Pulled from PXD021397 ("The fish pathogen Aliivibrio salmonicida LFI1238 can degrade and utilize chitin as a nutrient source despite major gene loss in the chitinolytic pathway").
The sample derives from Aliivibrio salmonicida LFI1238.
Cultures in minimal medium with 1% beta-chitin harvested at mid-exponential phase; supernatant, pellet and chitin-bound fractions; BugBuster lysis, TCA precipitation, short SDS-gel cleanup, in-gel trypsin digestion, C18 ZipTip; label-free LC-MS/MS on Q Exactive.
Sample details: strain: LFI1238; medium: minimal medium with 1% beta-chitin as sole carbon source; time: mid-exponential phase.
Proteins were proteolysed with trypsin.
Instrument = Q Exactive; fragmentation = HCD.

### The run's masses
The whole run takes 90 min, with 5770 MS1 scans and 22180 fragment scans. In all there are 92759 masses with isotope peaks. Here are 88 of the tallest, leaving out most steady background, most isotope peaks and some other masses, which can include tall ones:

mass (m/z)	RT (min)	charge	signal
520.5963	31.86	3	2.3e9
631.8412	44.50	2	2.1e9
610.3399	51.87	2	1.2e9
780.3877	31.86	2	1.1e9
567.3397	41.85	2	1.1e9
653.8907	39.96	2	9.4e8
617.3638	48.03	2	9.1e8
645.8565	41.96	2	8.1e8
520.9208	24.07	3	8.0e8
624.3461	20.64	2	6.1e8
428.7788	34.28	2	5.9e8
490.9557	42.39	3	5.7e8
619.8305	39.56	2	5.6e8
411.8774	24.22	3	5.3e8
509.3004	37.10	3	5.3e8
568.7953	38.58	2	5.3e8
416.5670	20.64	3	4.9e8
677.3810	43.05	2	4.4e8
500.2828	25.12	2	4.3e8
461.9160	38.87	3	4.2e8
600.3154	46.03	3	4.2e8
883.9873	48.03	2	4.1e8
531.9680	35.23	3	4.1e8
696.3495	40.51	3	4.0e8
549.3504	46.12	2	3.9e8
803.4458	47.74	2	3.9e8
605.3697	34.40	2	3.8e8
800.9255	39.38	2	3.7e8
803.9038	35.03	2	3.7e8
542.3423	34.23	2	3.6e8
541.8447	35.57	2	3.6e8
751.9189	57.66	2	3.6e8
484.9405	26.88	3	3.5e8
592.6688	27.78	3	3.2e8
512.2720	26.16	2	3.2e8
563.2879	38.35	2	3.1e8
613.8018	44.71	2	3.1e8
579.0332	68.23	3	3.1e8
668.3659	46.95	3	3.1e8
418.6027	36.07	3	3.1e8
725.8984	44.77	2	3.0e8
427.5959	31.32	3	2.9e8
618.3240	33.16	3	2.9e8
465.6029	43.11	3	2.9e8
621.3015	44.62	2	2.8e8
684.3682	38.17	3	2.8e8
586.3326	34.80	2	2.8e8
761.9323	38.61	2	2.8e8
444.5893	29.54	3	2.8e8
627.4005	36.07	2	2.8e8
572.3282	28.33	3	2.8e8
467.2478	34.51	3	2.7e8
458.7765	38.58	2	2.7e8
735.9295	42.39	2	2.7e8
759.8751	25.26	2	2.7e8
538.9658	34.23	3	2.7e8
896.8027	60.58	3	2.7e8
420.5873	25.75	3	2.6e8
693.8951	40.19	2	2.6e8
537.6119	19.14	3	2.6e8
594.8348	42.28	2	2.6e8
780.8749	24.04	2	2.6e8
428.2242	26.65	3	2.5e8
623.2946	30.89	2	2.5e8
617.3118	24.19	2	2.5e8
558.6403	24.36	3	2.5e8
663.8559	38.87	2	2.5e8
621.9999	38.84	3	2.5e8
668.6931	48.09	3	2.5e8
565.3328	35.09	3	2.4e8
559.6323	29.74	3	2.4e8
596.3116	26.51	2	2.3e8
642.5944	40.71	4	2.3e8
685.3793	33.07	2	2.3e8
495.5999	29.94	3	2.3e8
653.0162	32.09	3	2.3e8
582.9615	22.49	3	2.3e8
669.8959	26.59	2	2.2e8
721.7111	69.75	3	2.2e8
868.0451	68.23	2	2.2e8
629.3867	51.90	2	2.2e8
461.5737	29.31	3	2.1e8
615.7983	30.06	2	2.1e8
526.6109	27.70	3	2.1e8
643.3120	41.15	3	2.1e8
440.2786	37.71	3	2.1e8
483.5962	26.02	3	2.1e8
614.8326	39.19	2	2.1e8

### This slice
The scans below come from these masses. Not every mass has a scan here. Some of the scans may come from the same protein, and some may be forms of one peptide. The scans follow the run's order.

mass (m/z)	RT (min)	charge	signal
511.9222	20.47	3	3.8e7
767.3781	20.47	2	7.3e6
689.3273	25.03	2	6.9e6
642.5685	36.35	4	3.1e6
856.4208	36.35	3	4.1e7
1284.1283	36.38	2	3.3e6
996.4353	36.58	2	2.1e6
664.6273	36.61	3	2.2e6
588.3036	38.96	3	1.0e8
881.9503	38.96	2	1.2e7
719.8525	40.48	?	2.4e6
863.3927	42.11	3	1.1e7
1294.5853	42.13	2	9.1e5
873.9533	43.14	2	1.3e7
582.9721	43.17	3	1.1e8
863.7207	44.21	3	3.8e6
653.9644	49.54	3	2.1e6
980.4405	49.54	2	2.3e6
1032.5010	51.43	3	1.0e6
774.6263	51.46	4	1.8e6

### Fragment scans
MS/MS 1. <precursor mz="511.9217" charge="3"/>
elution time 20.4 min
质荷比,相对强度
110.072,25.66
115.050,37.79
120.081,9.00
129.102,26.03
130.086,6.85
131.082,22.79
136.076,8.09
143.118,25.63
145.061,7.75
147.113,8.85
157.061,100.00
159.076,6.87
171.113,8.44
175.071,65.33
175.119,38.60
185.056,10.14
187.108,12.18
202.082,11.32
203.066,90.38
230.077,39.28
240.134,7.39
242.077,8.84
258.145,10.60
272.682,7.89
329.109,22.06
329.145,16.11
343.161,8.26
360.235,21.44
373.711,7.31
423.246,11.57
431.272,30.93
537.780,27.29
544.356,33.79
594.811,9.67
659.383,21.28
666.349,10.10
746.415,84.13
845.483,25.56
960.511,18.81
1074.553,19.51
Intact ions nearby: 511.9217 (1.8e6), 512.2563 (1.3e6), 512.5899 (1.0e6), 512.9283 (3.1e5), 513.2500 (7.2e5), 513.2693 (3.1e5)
Proposed peptide: SDSGINDVSDLAGKR - firm, 99%
Source protein: Exported protein (VSAL_I0356, B6EL36)
Assignments: 143.118 [internal-GI-CO], 145.061 [internal-SG], 171.113 [internal-GI], 175.071 [a2], 175.119 [y1], 185.056 [b2-H2O], 187.108 [internal-VS], 202.082 [internal-ND-CO], 203.066 [b2], 230.077 [internal-ND], 240.134 [internal-SGI-H2O], 258.145 [internal-SGI], 272.682 [y5^2], 329.109 [b4-H2O], 329.145 [internal-NDV], 343.161 [internal-IND], 360.235 [y3], 373.711 [y7^2], 423.246 [y8^2], 431.272 [y4], 537.780 [y10^2], 544.356 [y5], 659.383 [y6], 666.349 [y13^2], 746.415 [y7], 845.483 [y8], 960.511 [y9], 1074.553 [y10]

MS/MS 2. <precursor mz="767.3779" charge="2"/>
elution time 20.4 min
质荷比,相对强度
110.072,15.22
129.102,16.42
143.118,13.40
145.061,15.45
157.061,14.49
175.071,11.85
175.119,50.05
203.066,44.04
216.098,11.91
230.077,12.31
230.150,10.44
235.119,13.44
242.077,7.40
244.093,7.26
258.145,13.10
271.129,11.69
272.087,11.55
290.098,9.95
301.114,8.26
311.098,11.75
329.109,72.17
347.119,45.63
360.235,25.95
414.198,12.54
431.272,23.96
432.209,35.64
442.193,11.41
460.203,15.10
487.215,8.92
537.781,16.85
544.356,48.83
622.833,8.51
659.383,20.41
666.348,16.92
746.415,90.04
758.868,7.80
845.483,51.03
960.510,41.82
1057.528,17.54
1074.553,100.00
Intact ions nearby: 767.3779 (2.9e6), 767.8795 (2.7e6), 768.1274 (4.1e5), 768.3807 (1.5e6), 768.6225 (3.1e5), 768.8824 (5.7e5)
Same neutral mass as scan 1, at another charge and at about the same time. Recurring here: that scan's y5, y6, y7, y8, y9, y10, y10^2 and y13^2.
Proposed peptide: SDSGINDVSDLAGKR - firm, 99%
Source protein: Exported protein (VSAL_I0356, B6EL36)
Assignments: 145.061 [internal-SG], 175.071 [a2], 175.119 [y1], 203.066 [b2], 230.077 [internal-ND], 258.145 [internal-SGI], 272.087 [b3-H2O], 290.098 [b3], 329.109 [b4-H2O], 347.119 [b4], 360.235 [y3], 431.272 [y4], 432.209 [a5], 442.193 [b5-H2O], 460.203 [b5], 537.781 [y10^2], 544.356 [y5], 622.833 [y12^2], 659.383 [y6], 666.348 [y13^2], 746.415 [y7], 758.868 [p-NH3^2], 845.483 [y8], 960.510 [y9], 1057.528 [y10-NH3], 1074.553 [y10]

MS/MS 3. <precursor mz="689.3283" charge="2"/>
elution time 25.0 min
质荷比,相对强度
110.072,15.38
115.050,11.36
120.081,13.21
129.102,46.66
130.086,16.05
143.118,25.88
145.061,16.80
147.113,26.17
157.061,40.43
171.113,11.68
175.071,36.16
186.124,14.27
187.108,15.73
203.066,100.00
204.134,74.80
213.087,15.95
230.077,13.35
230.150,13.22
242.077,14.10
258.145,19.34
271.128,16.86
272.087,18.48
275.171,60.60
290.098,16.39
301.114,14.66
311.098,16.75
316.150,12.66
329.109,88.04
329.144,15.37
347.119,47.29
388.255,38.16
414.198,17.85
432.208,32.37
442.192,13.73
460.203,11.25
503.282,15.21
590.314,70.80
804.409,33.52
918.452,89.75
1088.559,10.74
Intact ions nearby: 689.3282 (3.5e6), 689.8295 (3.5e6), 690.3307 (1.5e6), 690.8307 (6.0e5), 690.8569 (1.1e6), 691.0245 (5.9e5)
Relative to scan 2, this peptide measures about 156.10 Da lighter. Recurring here: that scan's b2, b3, b4 and b5. Shifted by that mass: scan 2's y3 to 204.134 (y2 here), y4 to 275.171 (y3 here), y5 to 388.255 (y4 here), y6 to 503.282 (y5 here), y7 to 590.314 (y6 here).
Proposed peptide: SDSGINDVSDLAGK - firm, 99%
Source protein: Exported protein (VSAL_I0356, B6EL36)
Assignments: 129.102 [y1-H2O], 130.086 [y1-NH3], 143.118 [internal-GI-CO], 145.061 [internal-SG], 147.113 [y1], 171.113 [internal-GI], 175.071 [a2], 186.124 [y2-H2O], 187.108 [y2-NH3], 203.066 [b2], 204.134 [y2], 230.077 [internal-ND], 258.145 [y3-NH3], 272.087 [b3-H2O], 275.171 [y3], 290.098 [b3], 316.150 [internal-SDL], 329.109 [b4-H2O], 329.144 [internal-NDV], 347.119 [b4], 388.255 [y4], 432.208 [a5], 442.192 [b5-H2O], 460.203 [b5], 503.282 [y5], 590.314 [y6], 804.409 [y8], 918.452 [y9], 1088.559 [y11]

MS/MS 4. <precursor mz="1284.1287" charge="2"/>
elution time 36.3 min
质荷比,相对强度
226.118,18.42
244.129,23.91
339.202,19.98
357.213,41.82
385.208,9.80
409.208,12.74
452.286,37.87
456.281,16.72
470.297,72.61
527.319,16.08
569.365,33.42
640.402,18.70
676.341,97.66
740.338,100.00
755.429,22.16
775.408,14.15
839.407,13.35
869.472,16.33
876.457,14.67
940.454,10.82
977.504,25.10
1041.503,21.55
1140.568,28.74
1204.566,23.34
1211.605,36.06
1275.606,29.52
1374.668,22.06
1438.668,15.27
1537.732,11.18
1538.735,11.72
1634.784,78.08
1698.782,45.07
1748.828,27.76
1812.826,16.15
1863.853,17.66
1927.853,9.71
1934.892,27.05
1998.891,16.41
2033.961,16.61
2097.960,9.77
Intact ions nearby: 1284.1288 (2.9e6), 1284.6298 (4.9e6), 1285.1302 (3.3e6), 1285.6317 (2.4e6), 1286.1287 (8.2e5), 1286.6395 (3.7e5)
Proposed peptide: IDKIVADNPYYAYTTVPASM[+15.9949]YR - firm, 99%
Source protein: Exported protein (VSAL_I0356, B6EL36)
Assignments: 244.129 [internal-DK], 339.202 [b3-H2O], 357.213 [b3], 452.286 [b4-H2O], 456.281 [internal-DKIV], 470.297 [b4], 569.365 [b5], 640.402 [b6], 676.341 [y6-CH4SO], 740.338 [y6], 755.429 [b7], 775.408 [y7-CH4SO], 839.407 [y7], 869.472 [b8], 876.457 [y8-CH4SO], 940.454 [y8], 977.504 [y9-CH4SO], 1041.503 [y9], 1140.568 [y10-CH4SO], 1204.566 [y10], 1211.605 [y11-CH4SO], 1275.606 [y11], 1374.668 [y12-CH4SO], 1438.668 [y12], 1537.732 [y13-CH4SO], 1538.735 [y13-CH4SO M+1], 1634.784 [y14-CH4SO], 1698.782 [y14], 1748.828 [y15-CH4SO], 1812.826 [y15], 1863.853 [y16-CH4SO], 1927.853 [y16], 1934.892 [y17-CH4SO], 1998.891 [y17], 2033.961 [y18-CH4SO], 2097.960 [y18]

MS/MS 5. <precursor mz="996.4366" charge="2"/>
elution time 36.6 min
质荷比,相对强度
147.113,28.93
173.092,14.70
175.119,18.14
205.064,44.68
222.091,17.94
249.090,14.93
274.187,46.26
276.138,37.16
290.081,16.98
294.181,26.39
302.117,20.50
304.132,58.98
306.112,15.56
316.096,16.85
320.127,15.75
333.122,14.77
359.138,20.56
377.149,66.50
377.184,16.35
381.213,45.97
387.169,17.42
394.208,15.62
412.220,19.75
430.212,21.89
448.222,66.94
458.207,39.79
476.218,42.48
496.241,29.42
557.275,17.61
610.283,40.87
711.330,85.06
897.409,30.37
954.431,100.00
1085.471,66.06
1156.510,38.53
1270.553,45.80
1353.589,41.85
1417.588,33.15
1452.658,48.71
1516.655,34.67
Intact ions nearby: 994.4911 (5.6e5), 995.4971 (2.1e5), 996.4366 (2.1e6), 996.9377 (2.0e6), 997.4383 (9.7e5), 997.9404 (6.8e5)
Proposed peptide: ATM[+15.9949]GVVM[+15.9949]NAMGWTNDSFK - firm, 99%
Source protein: Exported protein (VSAL_I0356, B6EL36)
Assignments: 147.113 [y1], 173.092 [b2], 205.064 [internal-M[+15.9949]G], 249.090 [internal-TM[+15.9949]], 294.181 [y2], 302.117 [b3-H2O], 304.132 [internal-M[+15.9949]GV], 306.112 [internal-TM[+15.9949]G], 320.127 [b3], 333.122 [internal-M[+15.9949]NA], 359.138 [b4-H2O], 377.149 [b4], 381.213 [y3], 412.220 [b5-CH4SO], 448.222 [a5], 458.207 [b5-H2O], 476.218 [b5], 496.241 [y4], 557.275 [b6-H2O], 610.283 [y5], 711.330 [y6], 897.409 [y7], 954.431 [y8], 1085.471 [y9], 1156.510 [y10], 1270.553 [y11], 1353.589 [y12-CH4SO], 1417.588 [y12], 1452.658 [y13-CH4SO], 1516.655 [y13]

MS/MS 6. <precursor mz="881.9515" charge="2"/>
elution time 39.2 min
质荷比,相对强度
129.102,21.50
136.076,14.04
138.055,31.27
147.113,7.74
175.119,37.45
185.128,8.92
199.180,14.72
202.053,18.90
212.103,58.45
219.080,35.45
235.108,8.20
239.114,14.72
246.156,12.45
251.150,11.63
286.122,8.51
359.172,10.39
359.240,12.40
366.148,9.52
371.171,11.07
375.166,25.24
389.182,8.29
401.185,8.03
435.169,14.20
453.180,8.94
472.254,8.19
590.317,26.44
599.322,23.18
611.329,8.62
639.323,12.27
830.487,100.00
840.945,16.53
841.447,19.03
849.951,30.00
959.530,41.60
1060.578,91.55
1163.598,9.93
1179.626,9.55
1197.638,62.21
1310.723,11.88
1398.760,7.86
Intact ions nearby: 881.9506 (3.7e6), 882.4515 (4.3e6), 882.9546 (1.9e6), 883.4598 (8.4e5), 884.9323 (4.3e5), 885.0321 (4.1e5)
Proposed peptide: AM[+15.9949]FSLHTEPFNIIAR - firm, 99%
Source protein: Exported protein (VSAL_I0356, B6EL36)
Assignments: 175.119 [y1], 185.128 [internal-IA], 219.080 [b2], 235.108 [internal-FS], 239.114 [internal-HT], 246.156 [y2], 251.150 [internal-LH], 359.172 [internal-PFN], 359.240 [y3], 366.148 [b3], 389.182 [b4-CH4SO], 435.169 [b4-H2O], 453.180 [b4], 472.254 [internal-PFNI], 590.317 [y10-H2O^2], 599.322 [y10^2], 639.323 [b6-CH4SO], 830.487 [y7], 849.951 [p-CH4SO^2], 959.530 [y8], 1060.578 [y9], 1179.626 [y10-H2O], 1197.638 [y10], 1310.723 [y11]

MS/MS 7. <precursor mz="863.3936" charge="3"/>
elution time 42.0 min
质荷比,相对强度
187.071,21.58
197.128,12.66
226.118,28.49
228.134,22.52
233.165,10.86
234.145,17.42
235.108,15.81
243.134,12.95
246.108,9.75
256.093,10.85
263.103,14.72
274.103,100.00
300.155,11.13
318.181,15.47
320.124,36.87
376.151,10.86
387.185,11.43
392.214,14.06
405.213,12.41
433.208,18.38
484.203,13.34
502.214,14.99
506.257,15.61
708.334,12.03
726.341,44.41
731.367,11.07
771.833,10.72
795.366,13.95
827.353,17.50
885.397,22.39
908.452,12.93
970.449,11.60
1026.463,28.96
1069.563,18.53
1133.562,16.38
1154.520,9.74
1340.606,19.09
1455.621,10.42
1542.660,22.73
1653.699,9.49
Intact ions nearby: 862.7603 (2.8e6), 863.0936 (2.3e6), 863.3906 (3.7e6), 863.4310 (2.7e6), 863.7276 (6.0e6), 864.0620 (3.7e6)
Proposed peptide: SGELDFGIVQSDWQYHGYNGTSK - firm, 99%
Source protein: Exported protein (VSAL_I0356, B6EL36)
Assignments: 187.071 [internal-GE], 228.134 [internal-VQ], 234.145 [y2], 235.108 [internal-DF-CO], 243.134 [internal-EL], 246.108 [a3], 256.093 [b3-H2O], 263.103 [internal-DF], 274.103 [b3], 300.155 [internal-GEL], 318.181 [internal-FGI], 320.124 [internal-DFG], 387.185 [b4], 392.214 [y4], 433.208 [internal-LDFG], 484.203 [b5-H2O], 502.214 [b5], 506.257 [y5], 708.334 [y7-H2O], 726.341 [y7], 771.833 [y13^2], 827.353 [y14-NH3^2], 885.397 [y15^2], 970.449 [y17^2], 1026.463 [y9], 1154.520 [y10], 1340.606 [y11], 1455.621 [y12], 1542.660 [y13], 1653.699 [y14-NH3]

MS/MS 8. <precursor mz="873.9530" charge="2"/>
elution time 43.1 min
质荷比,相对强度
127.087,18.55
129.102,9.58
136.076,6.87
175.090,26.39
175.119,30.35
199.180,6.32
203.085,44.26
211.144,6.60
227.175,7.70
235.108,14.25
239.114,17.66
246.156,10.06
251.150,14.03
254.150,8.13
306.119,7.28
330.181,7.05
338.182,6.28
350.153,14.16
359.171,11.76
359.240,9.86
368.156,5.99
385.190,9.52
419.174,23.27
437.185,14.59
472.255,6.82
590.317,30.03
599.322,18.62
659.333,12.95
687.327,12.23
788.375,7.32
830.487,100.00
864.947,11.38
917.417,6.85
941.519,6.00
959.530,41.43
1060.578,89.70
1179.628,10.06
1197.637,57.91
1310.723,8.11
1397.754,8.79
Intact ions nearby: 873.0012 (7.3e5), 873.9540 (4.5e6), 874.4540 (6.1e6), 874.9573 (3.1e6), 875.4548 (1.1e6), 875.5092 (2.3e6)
Compared with scan 6, this peptide measures about 16.00 Da lighter. Recurring here: scan 6's y2, y3, y7, y8, y9, y10, y10^2 and y11. Shifted by that mass: that scan's b2 to 203.085, b3 to 350.153, b4 to 437.185.
Proposed peptide: AMFSLHTEPFNIIAR - firm, 99%
Source protein: Exported protein (VSAL_I0356, B6EL36)
Assignments: 175.090 [a2], 175.119 [y1], 199.180 [internal-II-CO], 203.085 [b2], 227.175 [internal-II], 235.108 [internal-FS], 239.114 [internal-HT], 246.156 [y2], 251.150 [internal-LH], 338.182 [internal-SLH], 350.153 [b3], 359.171 [internal-PFN], 359.240 [y3], 368.156 [internal-HTE], 419.174 [b4-H2O], 437.185 [b4], 472.255 [internal-PFNI], 590.317 [y10-H2O^2], 599.322 [y10^2], 659.333 [a6], 687.327 [b6], 788.375 [b7], 830.487 [y7], 864.947 [p-H2O^2], 917.417 [b8], 941.519 [y8-H2O], 959.530 [y8], 1060.578 [y9], 1179.628 [y10-H2O], 1197.637 [y10], 1310.723 [y11], 1397.754 [y12]

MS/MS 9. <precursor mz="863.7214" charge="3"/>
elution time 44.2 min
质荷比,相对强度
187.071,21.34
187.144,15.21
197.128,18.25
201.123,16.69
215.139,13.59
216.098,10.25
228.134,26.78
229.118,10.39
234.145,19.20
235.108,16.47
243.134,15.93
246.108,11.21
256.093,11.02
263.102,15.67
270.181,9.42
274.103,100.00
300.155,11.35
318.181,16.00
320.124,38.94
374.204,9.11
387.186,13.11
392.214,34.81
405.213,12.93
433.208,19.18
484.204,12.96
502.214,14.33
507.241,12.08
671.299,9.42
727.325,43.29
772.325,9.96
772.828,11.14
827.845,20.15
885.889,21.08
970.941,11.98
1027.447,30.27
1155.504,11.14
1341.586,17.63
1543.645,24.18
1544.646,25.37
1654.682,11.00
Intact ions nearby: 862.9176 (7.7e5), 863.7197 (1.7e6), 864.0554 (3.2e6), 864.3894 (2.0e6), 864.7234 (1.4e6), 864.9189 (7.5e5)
Compared with scan 7, this peptide measures about 0.98 Da heavier. The peaks in common include scan 7's b3, b4, b5, y2 and y4. Shifted by that mass: that scan's y5 to 507.241, y7 to 727.325, y9 to 1027.447, y10 to 1155.504, y11 to 1341.586.
Proposed peptide: SGELDFGIVQSDWQYHGYN[+0.9840]GTSK - firm, 99%
Source protein: Exported protein (VSAL_I0356, B6EL36)
Assignments: 187.071 [internal-GE], 201.123 [internal-LD-CO], 215.139 [internal-EL-CO], 216.098 [internal-QS], 228.134 [internal-VQ], 229.118 [internal-LD], 234.145 [y2], 235.108 [internal-DF-CO], 243.134 [internal-EL], 246.108 [a3], 256.093 [b3-H2O], 263.102 [internal-DF], 270.181 [internal-GIV], 274.103 [b3], 300.155 [internal-GEL], 318.181 [internal-FGI], 320.124 [internal-DFG], 374.204 [y4-H2O], 387.186 [b4], 392.214 [y4], 433.208 [internal-LDFG], 484.204 [b5-H2O], 502.214 [b5], 507.241 [y5], 671.299 [y11^2], 727.325 [y7], 772.325 [y13^2], 772.828 [y13^2 M+1], 827.845 [y14-NH3^2], 885.889 [y15^2], 970.941 [y17^2], 1027.447 [y9], 1155.504 [y10], 1341.586 [y11], 1543.645 [y13], 1544.646 [y13 M+1], 1654.682 [y14-NH3]

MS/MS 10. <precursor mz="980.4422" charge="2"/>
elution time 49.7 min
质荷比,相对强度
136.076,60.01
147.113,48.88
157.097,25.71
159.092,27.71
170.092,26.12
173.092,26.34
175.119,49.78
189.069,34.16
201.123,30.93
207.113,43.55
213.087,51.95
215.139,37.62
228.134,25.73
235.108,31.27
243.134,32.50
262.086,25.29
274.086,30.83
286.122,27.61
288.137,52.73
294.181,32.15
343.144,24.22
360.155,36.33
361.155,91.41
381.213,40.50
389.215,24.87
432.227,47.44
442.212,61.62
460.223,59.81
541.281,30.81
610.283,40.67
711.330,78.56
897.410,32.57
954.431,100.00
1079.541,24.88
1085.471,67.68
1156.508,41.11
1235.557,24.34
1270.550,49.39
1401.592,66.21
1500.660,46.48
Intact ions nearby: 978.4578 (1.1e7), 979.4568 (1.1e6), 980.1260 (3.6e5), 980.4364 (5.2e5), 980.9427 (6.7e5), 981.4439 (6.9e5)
Against scan 5, this peptide measures about 31.99 Da lighter. The peaks in common include that scan's y3, y5, y6, y7, y8, y9, y10 and y11.
Proposed peptide: ATMGVVMNAMGWTNDSFK - firm, 99%
Source protein: Exported protein (VSAL_I0356, B6EL36)
Assignments: 147.113 [y1], 157.097 [internal-GV], 159.092 [immonium W], 173.092 [b2], 189.069 [internal-MG], 207.113 [internal-SF-CO], 235.108 [internal-SF], 286.122 [b3-H2O], 288.137 [internal-MGV], 294.181 [y2], 343.144 [b4-H2O], 361.155 [b4], 381.213 [y3], 432.227 [a5], 442.212 [b5-H2O], 460.223 [b5], 541.281 [b6-H2O], 610.283 [y5], 711.330 [y6], 897.410 [y7], 954.431 [y8], 1085.471 [y9], 1156.508 [y10], 1270.550 [y11], 1401.592 [y12], 1500.660 [y13]

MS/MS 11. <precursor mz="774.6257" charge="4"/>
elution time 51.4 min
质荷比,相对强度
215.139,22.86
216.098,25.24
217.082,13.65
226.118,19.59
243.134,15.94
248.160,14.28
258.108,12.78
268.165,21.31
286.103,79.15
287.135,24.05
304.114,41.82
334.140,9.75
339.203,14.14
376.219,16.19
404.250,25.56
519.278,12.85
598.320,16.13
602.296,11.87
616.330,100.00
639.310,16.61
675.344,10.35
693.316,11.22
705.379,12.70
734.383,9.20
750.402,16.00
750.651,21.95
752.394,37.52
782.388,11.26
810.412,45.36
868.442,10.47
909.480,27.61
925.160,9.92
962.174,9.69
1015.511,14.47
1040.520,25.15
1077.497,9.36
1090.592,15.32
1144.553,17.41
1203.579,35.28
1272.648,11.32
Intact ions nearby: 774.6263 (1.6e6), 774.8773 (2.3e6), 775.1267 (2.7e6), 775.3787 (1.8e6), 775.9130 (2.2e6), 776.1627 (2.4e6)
Proposed peptide: SSELSQALC[+57.0215]DNKIDAFIYMVGHPN[+0.9840]GSIK - good, 90%
Source protein: Exported protein (VSAL_I0356, B6EL36)
Assignments: 215.139 [internal-EL-CO], 216.098 [internal-SQ], 217.082 [internal-SE], 243.134 [internal-EL], 286.103 [b3-H2O], 287.135 [internal-SQA], 304.114 [b3], 334.140 [internal-DAF], 404.250 [y4], 519.278 [y5], 598.320 [y6-H2O], 602.296 [y11^2], 616.330 [y6], 810.412 [y8], 909.480 [y9], 1040.520 [y10], 1203.579 [y11]

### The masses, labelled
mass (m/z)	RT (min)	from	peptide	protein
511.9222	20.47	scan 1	SDSGINDVSDLAGKR	Exported protein (B6EL36)
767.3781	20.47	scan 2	SDSGINDVSDLAGKR	Exported protein (B6EL36)
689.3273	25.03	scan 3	SDSGINDVSDLAGK	Exported protein (B6EL36)
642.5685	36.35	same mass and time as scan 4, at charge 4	IDKIVADNPYYAYTTVPASM[+15.9949]YR	Exported protein (B6EL36)
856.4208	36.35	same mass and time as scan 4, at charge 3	IDKIVADNPYYAYTTVPASM[+15.9949]YR	Exported protein (B6EL36)
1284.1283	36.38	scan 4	IDKIVADNPYYAYTTVPASM[+15.9949]YR	Exported protein (B6EL36)
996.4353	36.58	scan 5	ATM[+15.9949]GVVM[+15.9949]NAMGWTNDSFK	Exported protein (B6EL36)
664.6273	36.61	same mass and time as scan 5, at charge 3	ATM[+15.9949]GVVM[+15.9949]NAMGWTNDSFK	Exported protein (B6EL36)
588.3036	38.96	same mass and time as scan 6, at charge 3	AM[+15.9949]FSLHTEPFNIIAR	Exported protein (B6EL36)
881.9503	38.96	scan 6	AM[+15.9949]FSLHTEPFNIIAR	Exported protein (B6EL36)
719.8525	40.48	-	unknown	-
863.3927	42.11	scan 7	SGELDFGIVQSDWQYHGYNGTSK	Exported protein (B6EL36)
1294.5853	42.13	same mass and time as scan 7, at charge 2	SGELDFGIVQSDWQYHGYNGTSK	Exported protein (B6EL36)
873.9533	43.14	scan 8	AMFSLHTEPFNIIAR	Exported protein (B6EL36)
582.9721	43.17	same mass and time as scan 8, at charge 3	AMFSLHTEPFNIIAR	Exported protein (B6EL36)
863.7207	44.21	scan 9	SGELDFGIVQSDWQYHGYN[+0.9840]GTSK	Exported protein (B6EL36)
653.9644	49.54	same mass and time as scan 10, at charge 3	ATMGVVMNAMGWTNDSFK	Exported protein (B6EL36)
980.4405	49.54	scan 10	ATMGVVMNAMGWTNDSFK	Exported protein (B6EL36)
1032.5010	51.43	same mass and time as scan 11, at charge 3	SSELSQALC[+57.0215]DNKIDAFIYMVGHPN[+0.9840]GSIK	Exported protein (B6EL36)
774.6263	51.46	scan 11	SSELSQALC[+57.0215]DNKIDAFIYMVGHPN[+0.9840]GSIK	Exported protein (B6EL36)

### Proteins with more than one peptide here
- Scans 1, 2, 3, 4, 5, 6, 7, 8, 9, 10 and 11: 7 peptides of Exported protein (VSAL_I0356, B6EL36). These scans cover residues 80-102, 114-143, 155-172, 179-206 and 224-245 of its 324 residues.